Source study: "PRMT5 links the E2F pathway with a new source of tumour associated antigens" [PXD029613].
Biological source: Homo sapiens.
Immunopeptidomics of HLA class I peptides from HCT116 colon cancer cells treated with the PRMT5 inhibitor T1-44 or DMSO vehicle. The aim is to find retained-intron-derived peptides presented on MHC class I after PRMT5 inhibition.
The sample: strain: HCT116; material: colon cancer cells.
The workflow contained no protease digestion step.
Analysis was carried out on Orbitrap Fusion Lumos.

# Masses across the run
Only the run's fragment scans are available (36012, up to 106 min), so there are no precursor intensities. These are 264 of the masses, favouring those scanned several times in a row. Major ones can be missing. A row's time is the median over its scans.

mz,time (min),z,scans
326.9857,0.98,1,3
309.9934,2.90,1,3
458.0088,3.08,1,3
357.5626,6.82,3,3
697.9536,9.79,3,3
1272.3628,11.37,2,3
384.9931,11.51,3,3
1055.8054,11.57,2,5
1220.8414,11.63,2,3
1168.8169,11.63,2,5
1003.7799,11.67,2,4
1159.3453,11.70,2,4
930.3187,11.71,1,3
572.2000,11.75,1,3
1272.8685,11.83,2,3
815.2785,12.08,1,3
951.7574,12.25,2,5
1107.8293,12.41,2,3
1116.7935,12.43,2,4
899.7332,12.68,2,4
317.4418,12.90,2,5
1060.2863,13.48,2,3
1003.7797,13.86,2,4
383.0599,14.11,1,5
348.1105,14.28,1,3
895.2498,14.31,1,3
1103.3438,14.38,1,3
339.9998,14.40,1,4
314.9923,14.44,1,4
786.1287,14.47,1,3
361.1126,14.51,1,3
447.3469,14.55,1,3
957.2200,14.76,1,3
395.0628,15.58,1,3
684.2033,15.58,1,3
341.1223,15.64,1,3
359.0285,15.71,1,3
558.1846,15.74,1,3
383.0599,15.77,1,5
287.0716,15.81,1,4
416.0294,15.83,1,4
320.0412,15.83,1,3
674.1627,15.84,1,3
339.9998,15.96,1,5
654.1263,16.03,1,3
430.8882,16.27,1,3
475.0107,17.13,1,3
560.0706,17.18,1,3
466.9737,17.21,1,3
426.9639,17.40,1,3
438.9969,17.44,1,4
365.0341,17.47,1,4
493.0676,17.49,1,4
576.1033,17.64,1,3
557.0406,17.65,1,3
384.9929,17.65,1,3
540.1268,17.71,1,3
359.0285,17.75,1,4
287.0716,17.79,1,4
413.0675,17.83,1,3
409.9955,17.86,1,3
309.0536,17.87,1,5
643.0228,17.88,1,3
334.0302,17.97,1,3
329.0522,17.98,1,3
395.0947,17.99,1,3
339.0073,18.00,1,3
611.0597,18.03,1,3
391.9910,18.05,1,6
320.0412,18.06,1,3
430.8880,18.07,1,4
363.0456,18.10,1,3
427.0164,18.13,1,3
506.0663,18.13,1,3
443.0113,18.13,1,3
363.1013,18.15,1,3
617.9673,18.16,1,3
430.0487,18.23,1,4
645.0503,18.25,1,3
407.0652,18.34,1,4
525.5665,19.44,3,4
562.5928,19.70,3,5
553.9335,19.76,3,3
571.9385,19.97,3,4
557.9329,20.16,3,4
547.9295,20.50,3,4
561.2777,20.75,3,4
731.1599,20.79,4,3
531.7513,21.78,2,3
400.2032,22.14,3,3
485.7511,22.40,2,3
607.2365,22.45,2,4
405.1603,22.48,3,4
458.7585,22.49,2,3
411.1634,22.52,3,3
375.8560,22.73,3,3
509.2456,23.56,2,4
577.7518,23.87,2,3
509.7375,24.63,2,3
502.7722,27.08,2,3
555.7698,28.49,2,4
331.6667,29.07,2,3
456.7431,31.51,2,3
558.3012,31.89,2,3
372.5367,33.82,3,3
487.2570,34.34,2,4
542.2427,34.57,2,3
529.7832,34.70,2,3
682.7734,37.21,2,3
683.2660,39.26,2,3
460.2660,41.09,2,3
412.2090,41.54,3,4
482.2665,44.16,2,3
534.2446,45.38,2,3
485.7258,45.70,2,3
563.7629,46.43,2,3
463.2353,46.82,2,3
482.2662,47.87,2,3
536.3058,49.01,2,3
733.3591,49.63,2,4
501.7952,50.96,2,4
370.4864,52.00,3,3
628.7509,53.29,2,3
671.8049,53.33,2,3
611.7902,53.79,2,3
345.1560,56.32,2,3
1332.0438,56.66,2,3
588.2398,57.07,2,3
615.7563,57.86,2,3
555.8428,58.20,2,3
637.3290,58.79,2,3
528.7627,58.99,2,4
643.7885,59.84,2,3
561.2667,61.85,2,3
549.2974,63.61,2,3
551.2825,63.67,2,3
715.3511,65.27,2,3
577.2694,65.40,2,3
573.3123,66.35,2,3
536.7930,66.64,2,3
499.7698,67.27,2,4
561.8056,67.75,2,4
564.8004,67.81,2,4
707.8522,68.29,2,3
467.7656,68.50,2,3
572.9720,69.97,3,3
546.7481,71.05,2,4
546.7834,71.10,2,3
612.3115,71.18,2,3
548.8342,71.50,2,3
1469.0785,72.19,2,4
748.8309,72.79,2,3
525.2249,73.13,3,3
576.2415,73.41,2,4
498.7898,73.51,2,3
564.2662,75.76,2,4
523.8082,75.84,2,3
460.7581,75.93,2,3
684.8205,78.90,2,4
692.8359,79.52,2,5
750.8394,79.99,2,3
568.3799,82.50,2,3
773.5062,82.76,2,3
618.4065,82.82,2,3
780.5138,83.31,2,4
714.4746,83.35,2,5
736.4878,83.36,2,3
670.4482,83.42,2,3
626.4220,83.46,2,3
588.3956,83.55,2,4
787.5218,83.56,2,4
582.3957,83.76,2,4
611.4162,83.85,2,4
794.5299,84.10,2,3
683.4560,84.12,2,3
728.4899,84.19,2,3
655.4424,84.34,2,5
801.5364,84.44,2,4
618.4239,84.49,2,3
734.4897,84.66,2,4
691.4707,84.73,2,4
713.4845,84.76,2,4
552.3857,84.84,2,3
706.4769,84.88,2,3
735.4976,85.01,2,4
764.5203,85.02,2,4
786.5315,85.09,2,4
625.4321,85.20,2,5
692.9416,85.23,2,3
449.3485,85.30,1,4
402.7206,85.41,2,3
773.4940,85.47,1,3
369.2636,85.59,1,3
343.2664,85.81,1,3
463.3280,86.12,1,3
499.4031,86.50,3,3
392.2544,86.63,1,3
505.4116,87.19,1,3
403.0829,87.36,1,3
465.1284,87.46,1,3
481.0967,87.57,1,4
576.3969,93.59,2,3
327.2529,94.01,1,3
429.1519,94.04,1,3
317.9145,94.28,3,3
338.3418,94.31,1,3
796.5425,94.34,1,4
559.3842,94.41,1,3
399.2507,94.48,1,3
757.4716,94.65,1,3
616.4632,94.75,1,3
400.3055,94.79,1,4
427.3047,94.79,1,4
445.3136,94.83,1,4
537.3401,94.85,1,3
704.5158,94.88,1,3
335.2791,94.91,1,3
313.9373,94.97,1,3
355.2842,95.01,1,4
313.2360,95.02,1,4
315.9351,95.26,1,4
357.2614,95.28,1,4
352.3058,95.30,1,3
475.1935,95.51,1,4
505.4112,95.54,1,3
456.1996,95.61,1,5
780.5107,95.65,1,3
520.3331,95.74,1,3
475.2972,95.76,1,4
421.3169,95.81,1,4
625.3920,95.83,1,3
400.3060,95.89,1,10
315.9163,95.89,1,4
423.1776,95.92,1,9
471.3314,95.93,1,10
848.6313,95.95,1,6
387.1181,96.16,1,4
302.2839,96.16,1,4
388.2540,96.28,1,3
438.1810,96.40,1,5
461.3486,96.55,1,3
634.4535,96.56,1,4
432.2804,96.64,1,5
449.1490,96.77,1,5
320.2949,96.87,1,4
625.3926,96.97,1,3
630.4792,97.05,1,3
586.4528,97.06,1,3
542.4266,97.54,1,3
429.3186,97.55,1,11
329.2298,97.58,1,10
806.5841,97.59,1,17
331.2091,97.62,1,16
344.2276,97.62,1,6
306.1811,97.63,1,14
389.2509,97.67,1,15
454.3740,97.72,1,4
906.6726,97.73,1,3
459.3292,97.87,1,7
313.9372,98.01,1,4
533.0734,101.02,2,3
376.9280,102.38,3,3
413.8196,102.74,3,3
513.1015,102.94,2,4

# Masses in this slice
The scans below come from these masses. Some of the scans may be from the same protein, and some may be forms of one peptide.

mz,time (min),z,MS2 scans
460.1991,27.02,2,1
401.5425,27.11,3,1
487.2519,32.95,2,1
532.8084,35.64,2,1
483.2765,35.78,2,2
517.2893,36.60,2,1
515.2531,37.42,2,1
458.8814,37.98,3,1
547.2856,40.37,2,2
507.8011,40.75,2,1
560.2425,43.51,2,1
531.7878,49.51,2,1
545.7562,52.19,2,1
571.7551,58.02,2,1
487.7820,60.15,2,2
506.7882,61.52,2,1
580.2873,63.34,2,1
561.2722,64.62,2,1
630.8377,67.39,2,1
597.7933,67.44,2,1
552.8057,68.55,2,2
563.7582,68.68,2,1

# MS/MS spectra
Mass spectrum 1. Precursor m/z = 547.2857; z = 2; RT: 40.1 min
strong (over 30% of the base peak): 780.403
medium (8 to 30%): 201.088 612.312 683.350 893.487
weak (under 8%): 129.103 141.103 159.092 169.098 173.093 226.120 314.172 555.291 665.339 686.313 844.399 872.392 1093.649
Suggested sequence: AEIPAGPGREP - 99%
Protein: Nuclear receptor-binding protein (NRBP1, Q9UHY1)
Peaks accounted for: 141.103 is internal PA-CO, 169.098 is internal PA, 173.093 is a2, 201.088 is b2, 226.120 is internal PAG, 314.172 is b3, 555.291 is y5, 612.312 is y6, 665.339 is y7-H2O, 683.350 is y7, 780.403 is y8, 893.487 is y9

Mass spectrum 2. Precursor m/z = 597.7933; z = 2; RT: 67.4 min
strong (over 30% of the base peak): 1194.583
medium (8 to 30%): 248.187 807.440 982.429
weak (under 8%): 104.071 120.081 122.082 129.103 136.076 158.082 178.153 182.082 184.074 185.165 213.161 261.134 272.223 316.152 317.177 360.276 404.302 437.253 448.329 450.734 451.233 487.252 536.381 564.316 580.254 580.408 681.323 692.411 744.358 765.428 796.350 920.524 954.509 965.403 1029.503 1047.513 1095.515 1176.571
Suggested sequence: (-17.03)-QEFDKLREF - 99%
Protein: E3 ubiquitin-protein ligase TRIM35 (TRIM35, Q9UPQ4)
Peaks accounted for: 120.081 is Imm-F, 450.734 is b7++, 451.233 is y3, 564.316 is y4, 692.411 is y5, 744.358 is b6, 807.440 is y6, 954.509 is y7, 1029.503 is b8, 1194.583 is precursor

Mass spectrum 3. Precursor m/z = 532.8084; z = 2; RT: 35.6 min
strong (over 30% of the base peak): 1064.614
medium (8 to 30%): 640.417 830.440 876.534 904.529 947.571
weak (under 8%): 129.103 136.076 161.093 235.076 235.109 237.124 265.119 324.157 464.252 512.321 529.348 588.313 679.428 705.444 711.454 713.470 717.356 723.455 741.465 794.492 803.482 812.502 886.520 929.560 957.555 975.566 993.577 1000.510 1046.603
Suggested sequence: REILKTYAA - 99%
Protein: E3 ubiquitin-protein ligase TRIM68 (TRIM68, Q6AZZ1)
Peaks accounted for: 136.076 is Imm-Y, 161.093 is y2, 324.157 is y3, 464.252 is internal KTYA, 512.321 is b4, 640.417 is b5, 713.470 is a6, 723.455 is b6-H2O, 741.465 is b6, 876.534 is a7, 886.520 is b7-H2O, 904.529 is b7, 947.571 is a8, 957.555 is b8-H2O, 975.566 is b8, 1064.614 is precursor

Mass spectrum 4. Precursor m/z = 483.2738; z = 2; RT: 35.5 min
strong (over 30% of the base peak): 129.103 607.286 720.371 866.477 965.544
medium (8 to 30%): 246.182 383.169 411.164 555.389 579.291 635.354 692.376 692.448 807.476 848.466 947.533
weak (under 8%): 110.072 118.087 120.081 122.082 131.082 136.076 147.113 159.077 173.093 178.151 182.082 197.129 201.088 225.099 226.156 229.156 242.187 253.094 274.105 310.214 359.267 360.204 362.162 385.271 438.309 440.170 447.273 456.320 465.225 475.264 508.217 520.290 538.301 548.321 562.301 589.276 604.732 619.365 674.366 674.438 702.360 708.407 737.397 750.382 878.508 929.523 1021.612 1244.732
Suggested sequence: SADHPVIKV - 99%
Protein: Ubiquitin-protein ligase E3C (UBE3C, Q15386)
Peaks accounted for: 110.072 is Imm-H, 118.087 is y1, 131.082 is a2, 159.077 is b2, 197.129 is internal PV, 225.099 is internal DH-CO, 229.156 is y2-NH3, 242.187 is internal IK, 246.182 is y2, 253.094 is internal DH, 274.105 is b3, 310.214 is internal PVI, 359.267 is y3, 383.169 is a4, 411.164 is b4, 438.309 is internal PVIK, 447.273 is internal HPVI, 508.217 is b5, 555.389 is y5, 579.291 is a6, 589.276 is b6-H2O, 607.286 is b6, 692.376 is a7, 692.448 is y6, 702.360 is b7-H2O, 720.371 is b7, 807.476 is y7, 848.466 is b8, 878.508 is y8, 965.544 is precursor

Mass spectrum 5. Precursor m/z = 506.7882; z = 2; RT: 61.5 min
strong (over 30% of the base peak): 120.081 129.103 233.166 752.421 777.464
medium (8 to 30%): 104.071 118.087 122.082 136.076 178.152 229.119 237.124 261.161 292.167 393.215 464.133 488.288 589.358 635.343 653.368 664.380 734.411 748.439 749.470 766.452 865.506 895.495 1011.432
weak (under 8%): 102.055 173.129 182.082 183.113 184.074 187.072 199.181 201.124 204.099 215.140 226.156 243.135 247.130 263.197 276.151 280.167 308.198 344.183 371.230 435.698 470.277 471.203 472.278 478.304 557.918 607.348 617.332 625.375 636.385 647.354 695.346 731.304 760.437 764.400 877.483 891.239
Suggested sequence: FLYKTIEV - 99%
Protein: AP-1 complex subunit mu-2 (AP1M2, Q9Y6Q5)
Peaks accounted for: 102.055 is Imm-E, 118.087 is y1, 120.081 is Imm-F, 136.076 is Imm-Y, 215.140 is internal TI, 229.119 is y2-H2O, 233.166 is a2, 243.135 is internal IE, 247.130 is y2, 261.161 is b2, 292.167 is internal YK, 344.183 is internal TIE, 393.215 is internal YKT, 472.278 is internal KTIE, 589.358 is y5, 625.375 is a5, 653.368 is b5, 734.411 is y6-H2O, 748.439 is b6-H2O, 752.421 is y6, 766.452 is b6, 865.506 is y7, 877.483 is b7-H2O, 895.495 is b7

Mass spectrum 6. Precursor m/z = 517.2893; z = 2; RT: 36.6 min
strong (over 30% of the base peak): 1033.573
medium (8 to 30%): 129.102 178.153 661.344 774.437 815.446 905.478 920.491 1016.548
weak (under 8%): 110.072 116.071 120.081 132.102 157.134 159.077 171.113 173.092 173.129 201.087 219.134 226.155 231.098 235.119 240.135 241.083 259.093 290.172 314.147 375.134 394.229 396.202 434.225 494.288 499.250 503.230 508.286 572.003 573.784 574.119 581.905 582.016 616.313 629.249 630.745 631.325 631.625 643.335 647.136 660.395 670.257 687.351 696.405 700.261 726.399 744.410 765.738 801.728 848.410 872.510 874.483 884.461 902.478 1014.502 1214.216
Suggested sequence: KMNEKIASL - 99%
Protein: U3 small nucleolar ribonucleoprotein protein MPP10 (MPHOSPH10, O00566)
Peaks accounted for: 132.102 is y1, 219.134 is y2, 290.172 is y3, 375.134 is internal MNE, 503.230 is b4, 508.286 is precursor-H2O++, 631.325 is b5, 660.395 is y6, 726.399 is b6-H2O, 744.410 is b6, 774.437 is y7, 815.446 is b7, 874.483 is a8, 884.461 is b8-H2O, 902.478 is b8, 905.478 is y8, 1033.573 is precursor

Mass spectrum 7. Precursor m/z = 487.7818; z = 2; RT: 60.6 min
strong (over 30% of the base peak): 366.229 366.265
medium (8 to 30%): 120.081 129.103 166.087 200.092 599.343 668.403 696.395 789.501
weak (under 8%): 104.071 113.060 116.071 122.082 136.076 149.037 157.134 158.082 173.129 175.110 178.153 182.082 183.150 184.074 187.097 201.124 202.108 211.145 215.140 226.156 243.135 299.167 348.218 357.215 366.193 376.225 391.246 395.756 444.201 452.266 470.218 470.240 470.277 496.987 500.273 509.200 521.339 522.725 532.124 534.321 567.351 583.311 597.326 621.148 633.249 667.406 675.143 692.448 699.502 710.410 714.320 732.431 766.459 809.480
Suggested sequence: LEKEVPIF - 90%
Protein: Vacuolar protein sorting-associated protein 18 homolog (VPS18, Q9P253)
Peaks accounted for: 120.081 is Imm-F, 166.087 is y1, 215.140 is a2, 243.135 is b2, 376.225 is y3, 500.273 is b4, 599.343 is b5, 668.403 is a6, 696.395 is b6, 732.431 is y6, 809.480 is b7

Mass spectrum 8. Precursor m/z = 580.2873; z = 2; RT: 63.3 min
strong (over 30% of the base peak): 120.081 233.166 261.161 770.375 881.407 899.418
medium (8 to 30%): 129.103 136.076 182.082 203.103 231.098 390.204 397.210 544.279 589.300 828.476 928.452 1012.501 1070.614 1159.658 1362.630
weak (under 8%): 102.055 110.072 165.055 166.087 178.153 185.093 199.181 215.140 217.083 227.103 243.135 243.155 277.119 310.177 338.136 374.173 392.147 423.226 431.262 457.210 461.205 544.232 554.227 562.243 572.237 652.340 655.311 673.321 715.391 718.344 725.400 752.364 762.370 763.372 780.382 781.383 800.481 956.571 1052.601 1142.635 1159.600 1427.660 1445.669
Suggested sequence: FLEPEFSKY - 99%
Protein: Discoidin, CUB and LCCL domain-containing protein 2 (DCBLD2, Q96PD2)
Peaks accounted for: 102.055 is Imm-E, 120.081 is Imm-F, 136.076 is Imm-Y, 182.082 is y1, 215.140 is internal LE-CO, 227.103 is internal EP, 233.166 is a2, 243.135 is internal LE, 261.161 is b2, 277.119 is internal EF, 310.177 is y2, 374.173 is internal PEF, 390.204 is b3, 397.210 is y3, 461.205 is internal PEFS, 544.279 is y4, 589.300 is internal PEFSK, 655.311 is y5-H2O, 673.321 is y5, 752.364 is y6-H2O, 763.372 is b6, 770.375 is y6, 881.407 is y7-H2O, 899.418 is y7, 1012.501 is y8

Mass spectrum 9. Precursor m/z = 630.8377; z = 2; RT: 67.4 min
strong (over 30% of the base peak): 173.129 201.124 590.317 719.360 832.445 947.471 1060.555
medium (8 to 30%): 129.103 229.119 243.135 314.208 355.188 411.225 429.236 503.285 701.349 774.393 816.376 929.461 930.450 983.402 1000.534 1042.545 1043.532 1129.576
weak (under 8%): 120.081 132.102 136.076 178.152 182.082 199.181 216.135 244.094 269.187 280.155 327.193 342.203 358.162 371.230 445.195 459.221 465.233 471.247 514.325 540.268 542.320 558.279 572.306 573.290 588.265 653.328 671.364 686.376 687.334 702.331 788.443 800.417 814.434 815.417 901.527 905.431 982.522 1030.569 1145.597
Suggested sequence: SLIDLESKNEL - 99%
Protein: Epidermal growth factor receptor kinase substrate 8 (EPS8, Q12929)
Peaks accounted for: 132.102 is y1, 173.129 is a2, 201.124 is b2, 216.135 is internal SK, 229.119 is internal ID, 243.135 is y2-H2O, 244.094 is internal NE, 314.208 is b3, 342.203 is internal LID, 358.162 is y3-NH3, 411.225 is b4-H2O, 429.236 is b4, 445.195 is internal DLES, 459.221 is internal ESKN, 465.233 is y8-H2O++, 471.247 is internal IDLE, 503.285 is y4, 514.325 is a5, 542.320 is b5, 572.306 is y5-H2O, 573.290 is y5-NH3, 590.317 is y5, 671.364 is b6, 701.349 is y6-H2O, 702.331 is y6-NH3, 719.360 is y6, 814.434 is y7-H2O, 815.417 is y7-NH3, 832.445 is y7, 929.461 is y8-H2O, 930.450 is y8-NH3, 947.471 is y8, 982.522 is b9-H2O, 1000.534 is b9, 1042.545 is y9-H2O, 1043.532 is y9-NH3, 1060.555 is y9, 1129.576 is b10

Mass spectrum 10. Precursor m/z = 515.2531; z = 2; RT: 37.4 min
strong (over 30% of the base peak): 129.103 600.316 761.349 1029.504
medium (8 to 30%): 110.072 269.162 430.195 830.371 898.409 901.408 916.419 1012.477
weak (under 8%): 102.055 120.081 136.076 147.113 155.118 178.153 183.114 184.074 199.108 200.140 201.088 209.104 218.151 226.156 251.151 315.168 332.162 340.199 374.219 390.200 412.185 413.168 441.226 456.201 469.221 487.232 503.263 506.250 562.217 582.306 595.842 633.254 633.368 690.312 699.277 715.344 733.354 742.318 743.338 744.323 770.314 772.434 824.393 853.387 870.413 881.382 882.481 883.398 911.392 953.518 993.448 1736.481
Suggested sequence: KADDPYAHL - 99%
Protein: ATP-binding cassette sub-family F member 1 (ABCF1, Q8NE71)
Peaks accounted for: 110.072 is Imm-H, 136.076 is Imm-Y, 183.114 is b2-NH3, 200.140 is b2, 209.104 is internal AH, 251.151 is y2-H2O, 269.162 is y2, 315.168 is b3, 332.162 is internal PYA, 340.199 is y3, 412.185 is b4-H2O, 413.168 is b4-NH3, 430.195 is b4, 469.221 is internal PYAH, 503.263 is y4, 506.250 is precursor-H2O++, 600.316 is y5, 690.312 is b6, 715.344 is y6, 733.354 is a7, 743.338 is b7-H2O, 744.323 is b7-NH3, 761.349 is b7, 830.371 is y7, 870.413 is a8, 881.382 is b8-NH3, 883.398 is y8-H2O, 898.409 is b8, 901.408 is y8, 1029.504 is precursor

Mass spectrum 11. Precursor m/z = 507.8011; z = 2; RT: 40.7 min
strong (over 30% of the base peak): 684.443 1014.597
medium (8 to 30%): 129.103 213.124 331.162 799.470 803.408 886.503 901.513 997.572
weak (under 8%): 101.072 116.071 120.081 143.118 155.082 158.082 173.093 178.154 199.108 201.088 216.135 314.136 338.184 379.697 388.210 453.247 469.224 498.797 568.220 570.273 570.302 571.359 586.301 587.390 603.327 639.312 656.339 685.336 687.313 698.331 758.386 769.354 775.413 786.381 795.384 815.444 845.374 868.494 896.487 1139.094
Suggested sequence: KSDPSIVRL - 99%
Protein: Neuron-specific calcium-binding protein hippocalcin (HPCA, P84074) (or a close relative)
Peaks accounted for: 199.108 is b2-NH3, 216.135 is b2, 314.136 is b3-NH3, 331.162 is b3, 498.797 is precursor-H2O++, 587.390 is y5, 684.443 is y6, 799.470 is y7, 868.494 is y8-H2O, 886.503 is y8, 1014.597 is precursor

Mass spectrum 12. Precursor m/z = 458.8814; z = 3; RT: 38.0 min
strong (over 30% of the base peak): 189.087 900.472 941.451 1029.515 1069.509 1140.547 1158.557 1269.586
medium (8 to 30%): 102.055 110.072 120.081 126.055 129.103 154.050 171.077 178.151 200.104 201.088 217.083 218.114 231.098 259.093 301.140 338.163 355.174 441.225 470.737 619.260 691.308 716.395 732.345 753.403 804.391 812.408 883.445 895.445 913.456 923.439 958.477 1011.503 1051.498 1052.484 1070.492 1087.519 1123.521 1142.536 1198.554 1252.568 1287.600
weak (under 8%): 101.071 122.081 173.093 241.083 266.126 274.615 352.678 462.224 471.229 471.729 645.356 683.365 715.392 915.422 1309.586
Suggested sequence: SEEEFERIHQA - 99%
Protein: Nuclear factor related to kappa-B-binding protein (NFRKB, Q6P4R8)
Peaks accounted for: 101.071 is Imm-Q, 102.055 is Imm-E, 110.072 is Imm-H, 120.081 is Imm-F, 189.087 is a2, 200.104 is y2-H2O, 201.088 is y2-NH3, 217.083 is b2, 218.114 is y2, 231.098 is internal EE-CO, 241.083 is internal EE-H2O, 259.093 is internal EE, 266.126 is internal HQ, 355.174 is y3, 753.403 is y6, 883.445 is y7-NH3, 900.472 is y7, 1011.503 is y8-H2O, 1029.515 is y8, 1140.547 is y9-H2O, 1158.557 is y9, 1269.586 is y10-H2O, 1287.600 is y10

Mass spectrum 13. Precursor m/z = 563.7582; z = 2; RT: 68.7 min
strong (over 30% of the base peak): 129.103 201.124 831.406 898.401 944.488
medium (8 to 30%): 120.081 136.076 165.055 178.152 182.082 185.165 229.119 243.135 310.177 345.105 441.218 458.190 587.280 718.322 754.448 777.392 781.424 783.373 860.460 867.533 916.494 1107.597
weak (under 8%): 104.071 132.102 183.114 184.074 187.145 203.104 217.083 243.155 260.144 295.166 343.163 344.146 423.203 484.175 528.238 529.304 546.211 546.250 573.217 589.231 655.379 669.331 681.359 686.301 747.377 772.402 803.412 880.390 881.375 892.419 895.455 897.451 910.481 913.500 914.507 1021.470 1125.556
Suggested sequence: DLDNDLMKY - 99%
Protein: Intraflagellar transport protein 43 homolog (IFT43, Q96FT9)
Peaks accounted for: 136.076 is Imm-Y, 182.082 is y1, 201.124 is a2, 229.119 is b2, 260.144 is internal MK, 310.177 is y2, 343.163 is internal LDN, 344.146 is b3, 345.105 is internal DND, 441.218 is y3, 458.190 is b4, 573.217 is b5, 669.331 is y5, 686.301 is b6, 783.373 is y6, 880.390 is y7-H2O, 881.375 is y7-NH3, 898.401 is y7

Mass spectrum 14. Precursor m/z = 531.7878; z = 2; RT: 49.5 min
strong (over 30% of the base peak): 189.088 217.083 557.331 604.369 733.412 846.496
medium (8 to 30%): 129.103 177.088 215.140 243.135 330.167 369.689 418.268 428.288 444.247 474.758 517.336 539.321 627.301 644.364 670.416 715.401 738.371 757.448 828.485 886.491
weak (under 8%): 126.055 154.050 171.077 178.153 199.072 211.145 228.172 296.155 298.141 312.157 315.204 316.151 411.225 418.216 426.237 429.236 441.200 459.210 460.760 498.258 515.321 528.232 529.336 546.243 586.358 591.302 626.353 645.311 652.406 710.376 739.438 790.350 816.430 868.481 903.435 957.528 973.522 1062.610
Suggested sequence: SEIESVKISA - 99%
Protein: Centromere protein U (CENPU, Q71F23)
Peaks accounted for: 177.088 is y2, 189.088 is a2, 199.072 is b2-H2O, 215.140 is internal EI-CO, 217.083 is b2, 228.172 is internal VK, 243.135 is internal EI, 298.141 is internal ESV-H2O, 312.157 is b3-H2O, 315.204 is internal SVK, 316.151 is internal ESV, 330.167 is b3, 418.268 is y4, 428.288 is internal SVKI, 429.236 is internal IESV, 441.200 is b4-H2O, 444.247 is internal ESVK, 459.210 is b4, 517.336 is y5, 528.232 is b5-H2O, 546.243 is b5, 586.358 is y6-H2O, 604.369 is y6, 627.301 is b6-H2O, 645.311 is b6, 715.401 is y7-H2O, 733.412 is y7, 828.485 is y8-H2O, 846.496 is y8, 868.481 is b8-H2O, 886.491 is b8, 957.528 is y9-H2O, 973.522 is b9

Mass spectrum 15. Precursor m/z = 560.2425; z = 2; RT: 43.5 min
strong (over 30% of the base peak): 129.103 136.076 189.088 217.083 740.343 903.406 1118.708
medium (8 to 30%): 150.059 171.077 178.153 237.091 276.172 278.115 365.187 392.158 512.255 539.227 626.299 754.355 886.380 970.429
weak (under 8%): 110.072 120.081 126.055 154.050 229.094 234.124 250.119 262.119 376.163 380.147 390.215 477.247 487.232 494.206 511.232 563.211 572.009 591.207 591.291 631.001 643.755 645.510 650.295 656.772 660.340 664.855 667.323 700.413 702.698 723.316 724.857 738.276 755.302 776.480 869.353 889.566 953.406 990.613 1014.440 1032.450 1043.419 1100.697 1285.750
Suggested sequence: SEYNNFKSM - 99%
Protein: DNA-directed RNA polymerase II subunit RPB1 (POLR2A, P24928)
Peaks accounted for: 120.081 is Imm-F, 136.076 is Imm-Y, 150.059 is y1, 189.088 is a2, 217.083 is b2, 229.094 is internal NN, 234.124 is internal NF-CO, 237.091 is y2, 250.119 is internal YN-CO, 262.119 is internal NF, 276.172 is internal FK, 278.115 is internal YN, 365.187 is y3, 376.163 is internal NNF, 380.147 is b3, 390.215 is internal NFK, 392.158 is internal YNN, 477.247 is internal NFKS, 512.255 is y4, 539.227 is internal YNNF, 591.207 is b5-NH3, 626.299 is y5, 723.316 is y6-NH3, 738.276 is b6-NH3, 740.343 is y6, 755.302 is b6, 886.380 is y7-NH3, 903.406 is y7, 953.406 is b8-NH3, 970.429 is b8, 1014.440 is y8-H2O, 1032.450 is y8

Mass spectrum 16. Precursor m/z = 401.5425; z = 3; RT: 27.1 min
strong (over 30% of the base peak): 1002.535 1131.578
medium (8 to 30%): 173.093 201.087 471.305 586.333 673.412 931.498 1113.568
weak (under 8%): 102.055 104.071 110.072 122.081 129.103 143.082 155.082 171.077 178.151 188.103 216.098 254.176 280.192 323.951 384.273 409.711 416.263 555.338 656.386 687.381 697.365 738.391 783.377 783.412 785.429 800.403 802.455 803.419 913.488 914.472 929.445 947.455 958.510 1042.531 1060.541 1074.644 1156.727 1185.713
Suggested sequence: AEAEETRGRLA - 99%
Protein: Myosin-14 (MYH14, Q7Z406)
Peaks accounted for: 102.055 is Imm-E, 173.093 is a2, 201.087 is b2, 416.263 is y4, 555.338 is y5-NH3, 656.386 is y6-NH3, 673.412 is y6, 785.429 is y7-NH3, 802.455 is y7, 913.488 is y8-H2O, 914.472 is y8-NH3, 931.498 is y8, 1002.535 is y9, 1113.568 is b10, 1131.578 is y10

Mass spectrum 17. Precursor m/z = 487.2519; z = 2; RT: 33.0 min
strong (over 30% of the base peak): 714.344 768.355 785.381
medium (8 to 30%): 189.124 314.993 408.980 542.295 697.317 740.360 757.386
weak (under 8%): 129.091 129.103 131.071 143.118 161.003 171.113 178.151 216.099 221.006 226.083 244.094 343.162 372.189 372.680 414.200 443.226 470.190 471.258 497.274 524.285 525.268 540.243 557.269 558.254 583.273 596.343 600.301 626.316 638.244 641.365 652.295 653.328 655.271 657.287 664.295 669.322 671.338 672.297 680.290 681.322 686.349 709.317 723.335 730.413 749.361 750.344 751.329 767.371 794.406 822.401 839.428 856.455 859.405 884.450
Suggested sequence: NEKDINAVA - 99%
Protein: eIF5-mimic protein 2 (BZW1, Q7L1Q6)
Peaks accounted for: 171.113 is y2-H2O, 189.124 is y2, 216.099 is a2, 226.083 is b2-H2O, 244.094 is b2, 343.162 is internal DIN, 372.189 is b3, 414.200 is internal DINA, 470.190 is b4-NH3, 471.258 is internal KDIN, 583.273 is b5-NH3, 600.301 is b5, 686.349 is a6, 697.317 is b6-NH3, 714.344 is b6, 730.413 is y7, 757.386 is a7, 767.371 is b7-H2O, 768.355 is b7-NH3, 785.381 is b7, 856.455 is a8, 884.450 is b8

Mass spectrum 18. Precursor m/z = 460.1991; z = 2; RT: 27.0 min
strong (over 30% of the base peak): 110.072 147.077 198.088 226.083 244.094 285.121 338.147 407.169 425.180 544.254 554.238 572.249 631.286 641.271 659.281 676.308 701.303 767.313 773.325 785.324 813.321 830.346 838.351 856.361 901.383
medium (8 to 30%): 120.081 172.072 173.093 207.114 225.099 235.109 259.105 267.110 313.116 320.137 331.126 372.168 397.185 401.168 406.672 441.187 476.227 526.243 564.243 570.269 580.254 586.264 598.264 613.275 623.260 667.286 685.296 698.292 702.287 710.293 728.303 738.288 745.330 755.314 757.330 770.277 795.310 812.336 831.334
Suggested sequence: AEHSFSNGA - 99%
Protein: Chromodomain-helicase-DNA-binding protein 6 (CHD6, Q8TD26)
Peaks accounted for: 110.072 is Imm-H, 120.081 is Imm-F, 147.077 is y2, 172.072 is internal NG, 173.093 is a2, 207.114 is internal SF-CO, 225.099 is internal HS, 235.109 is internal SF, 244.094 is y3-NH3, 259.105 is internal SNG, 267.110 is internal EH, 320.137 is b3-H2O, 331.126 is y4-NH3, 338.147 is b3, 372.168 is internal HSF, 397.185 is a4, 406.672 is b8-H2O++, 407.169 is b4-H2O, 425.180 is b4, 544.254 is a5, 554.238 is b5-H2O, 564.243 is y6-H2O, 572.249 is b5, 631.286 is a6, 641.271 is b6-H2O, 659.281 is b6, 701.303 is y7-H2O, 702.287 is y7-NH3, 745.330 is a7, 755.314 is b7-H2O, 773.325 is b7, 812.336 is b8-H2O, 813.321 is b8-NH3, 830.346 is b8, 831.334 is y8-NH3

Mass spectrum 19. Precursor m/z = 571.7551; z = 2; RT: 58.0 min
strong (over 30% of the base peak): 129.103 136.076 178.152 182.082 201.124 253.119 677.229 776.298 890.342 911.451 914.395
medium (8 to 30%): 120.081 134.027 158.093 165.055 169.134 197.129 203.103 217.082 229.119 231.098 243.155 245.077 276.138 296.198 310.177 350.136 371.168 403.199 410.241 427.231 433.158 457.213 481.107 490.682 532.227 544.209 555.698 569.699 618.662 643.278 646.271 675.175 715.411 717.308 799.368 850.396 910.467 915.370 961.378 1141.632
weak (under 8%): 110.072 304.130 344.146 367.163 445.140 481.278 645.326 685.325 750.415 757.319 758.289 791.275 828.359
Against scan 13, this peptide measures about 15.99 Da heavier. Recurring here: that scan's b2, b3, y1 and y2. Moved by the same mass: that scan's y3 to 457.213, y5 to 685.325, y6 to 799.368, y7 to 914.395.
Suggested sequence: DLDNDLM(+15.99)KY - 99%
Protein: Intraflagellar transport protein 43 homolog (IFT43, Q96FT9)
Peaks accounted for: 136.076 is Imm-Y, 182.082 is y1, 201.124 is a2, 229.119 is b2, 310.177 is y2, 344.146 is b3, 457.213 is y3, 685.325 is y5, 799.368 is y6, 850.396 is y7-CH4SO, 914.395 is y7

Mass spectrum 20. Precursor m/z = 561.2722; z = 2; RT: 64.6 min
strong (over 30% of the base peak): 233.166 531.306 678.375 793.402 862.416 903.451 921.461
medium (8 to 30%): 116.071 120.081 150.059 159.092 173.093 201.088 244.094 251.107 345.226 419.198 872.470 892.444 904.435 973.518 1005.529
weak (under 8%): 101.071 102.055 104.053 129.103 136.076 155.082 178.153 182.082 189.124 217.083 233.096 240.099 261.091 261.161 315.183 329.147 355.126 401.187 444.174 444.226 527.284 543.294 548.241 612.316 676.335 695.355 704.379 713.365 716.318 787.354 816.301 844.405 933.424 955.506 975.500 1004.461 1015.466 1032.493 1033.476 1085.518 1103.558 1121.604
Suggested sequence: AEQDFWRAV - 99%
Protein: TRAF-type zinc finger domain-containing protein 1 (TRAFD1, O14545)
Peaks accounted for: 101.071 is Imm-Q, 102.055 is Imm-E, 120.081 is Imm-F, 159.092 is Imm-W, 173.093 is a2, 189.124 is y2, 201.088 is b2, 244.094 is internal QD, 329.147 is b3, 345.226 is y3, 444.174 is b4, 531.306 is y4, 678.375 is y5, 793.402 is y6, 903.451 is y7-H2O, 904.435 is y7-NH3, 921.461 is y7, 933.424 is b7, 1004.461 is b8, 1032.493 is y8-H2O, 1033.476 is y8-NH3
Probably mixed in: FLWKEPATM, 2+, precursor 561.79. Ions: 150.059 is y1, 251.107 is y2, 261.161 is b2, 419.198 is y4, 548.241 is y5, 676.335 is y6, 704.379 is b5, 862.416 is y7, 872.470 is b7, 973.518 is b8, 975.500 is y8

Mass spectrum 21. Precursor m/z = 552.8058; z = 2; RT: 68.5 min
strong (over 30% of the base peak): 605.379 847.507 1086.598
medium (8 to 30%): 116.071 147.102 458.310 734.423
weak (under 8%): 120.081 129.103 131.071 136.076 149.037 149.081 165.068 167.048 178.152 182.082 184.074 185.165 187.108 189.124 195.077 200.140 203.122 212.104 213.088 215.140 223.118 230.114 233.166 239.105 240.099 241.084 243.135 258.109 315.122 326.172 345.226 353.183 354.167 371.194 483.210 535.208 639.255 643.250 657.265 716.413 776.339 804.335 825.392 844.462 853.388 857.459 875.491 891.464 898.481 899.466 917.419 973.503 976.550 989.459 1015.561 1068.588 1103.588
Suggested sequence: QELEFLRVA - 99%
Protein: Ski oncogene (SKI, P12755)
Peaks accounted for: 120.081 is Imm-F, 189.124 is y2, 215.140 is internal EL-CO, 230.114 is a2, 240.099 is b2-H2O, 241.084 is b2-NH3, 243.135 is internal EL, 258.109 is b2, 345.226 is y3, 353.183 is b3-H2O, 354.167 is b3-NH3, 371.194 is b3, 458.310 is y4, 483.210 is b4-NH3, 605.379 is y5, 716.413 is y6-H2O, 734.423 is y6, 847.507 is y7, 898.481 is b7-H2O, 899.466 is b7-NH3, 976.550 is y8, 1015.561 is b8

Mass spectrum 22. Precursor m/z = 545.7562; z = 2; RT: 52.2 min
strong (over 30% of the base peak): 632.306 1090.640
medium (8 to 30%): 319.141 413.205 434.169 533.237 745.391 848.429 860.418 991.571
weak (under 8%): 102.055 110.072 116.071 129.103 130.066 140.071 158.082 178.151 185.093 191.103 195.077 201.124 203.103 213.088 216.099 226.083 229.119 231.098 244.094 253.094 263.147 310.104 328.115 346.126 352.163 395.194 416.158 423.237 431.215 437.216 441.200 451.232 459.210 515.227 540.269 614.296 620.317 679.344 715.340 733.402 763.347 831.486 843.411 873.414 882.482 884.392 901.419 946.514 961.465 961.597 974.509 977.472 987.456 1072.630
Suggested sequence: ETDIVVDHY - 99%
Protein: Heat shock protein 75 kDa, mitochondrial (TRAP1, Q12931)
Peaks accounted for: 102.055 is a1, 110.072 is Imm-H, 203.103 is a2, 213.088 is b2-H2O, 231.098 is b2, 319.141 is y2, 328.115 is b3-H2O, 346.126 is b3, 352.163 is internal VDH, 416.158 is y3-H2O, 431.215 is a4, 434.169 is y3, 441.200 is b4-H2O, 451.232 is internal VVDH, 459.210 is b4, 515.227 is y4-H2O, 533.237 is y4, 540.269 is b5-H2O, 614.296 is y5-H2O, 632.306 is y5, 745.391 is y6, 860.418 is y7, 961.465 is y8
Probably mixed in: NEDLRSWTA, 2+, precursor 546.26. Ions: 191.103 is y2, 244.094 is b2, 620.317 is y5, 715.340 is b6, 733.402 is y6, 848.429 is y7, 901.419 is b7, 977.472 is y8

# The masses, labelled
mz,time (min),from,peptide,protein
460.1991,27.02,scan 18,AEHSFSNGA,CHD6
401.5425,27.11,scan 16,AEAEETRGRLA,MYH14
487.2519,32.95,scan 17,NEKDINAVA,BZW1
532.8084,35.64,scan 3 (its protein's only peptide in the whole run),REILKTYAA,TRIM68 (rests on one peptide)
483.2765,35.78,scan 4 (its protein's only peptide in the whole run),SADHPVIKV,UBE3C (rests on one peptide)
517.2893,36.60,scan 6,KMNEKIASL,MPHOSPH10
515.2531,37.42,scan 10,KADDPYAHL,ABCF1
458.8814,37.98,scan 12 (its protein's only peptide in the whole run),SEEEFERIHQA,NFRKB (rests on one peptide)
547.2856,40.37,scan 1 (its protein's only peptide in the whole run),AEIPAGPGREP,NRBP1 (rests on one peptide)
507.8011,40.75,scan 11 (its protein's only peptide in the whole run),KSDPSIVRL,HPCA (or a close relative) (rests on one peptide)
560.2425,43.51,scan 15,SEYNNFKSM,POLR2A
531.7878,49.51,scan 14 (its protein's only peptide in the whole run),SEIESVKISA,CENPU (rests on one peptide)
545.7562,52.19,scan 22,ETDIVVDHY,TRAP1
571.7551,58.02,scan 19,DLDNDLM(+15.99)KY,IFT43
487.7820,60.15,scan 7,LEKEVPIF,VPS18
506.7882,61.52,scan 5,FLYKTIEV,AP1M2
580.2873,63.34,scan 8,FLEPEFSKY,DCBLD2
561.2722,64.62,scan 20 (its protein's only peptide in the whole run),AEQDFWRAV,TRAFD1 (rests on one peptide)
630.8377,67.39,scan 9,SLIDLESKNEL,EPS8
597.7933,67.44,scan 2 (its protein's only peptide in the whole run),(-17.03)-QEFDKLREF,TRIM35 (rests on one peptide)
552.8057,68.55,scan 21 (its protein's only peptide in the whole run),QELEFLRVA,SKI (rests on one peptide)
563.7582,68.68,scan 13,DLDNDLMKY,IFT43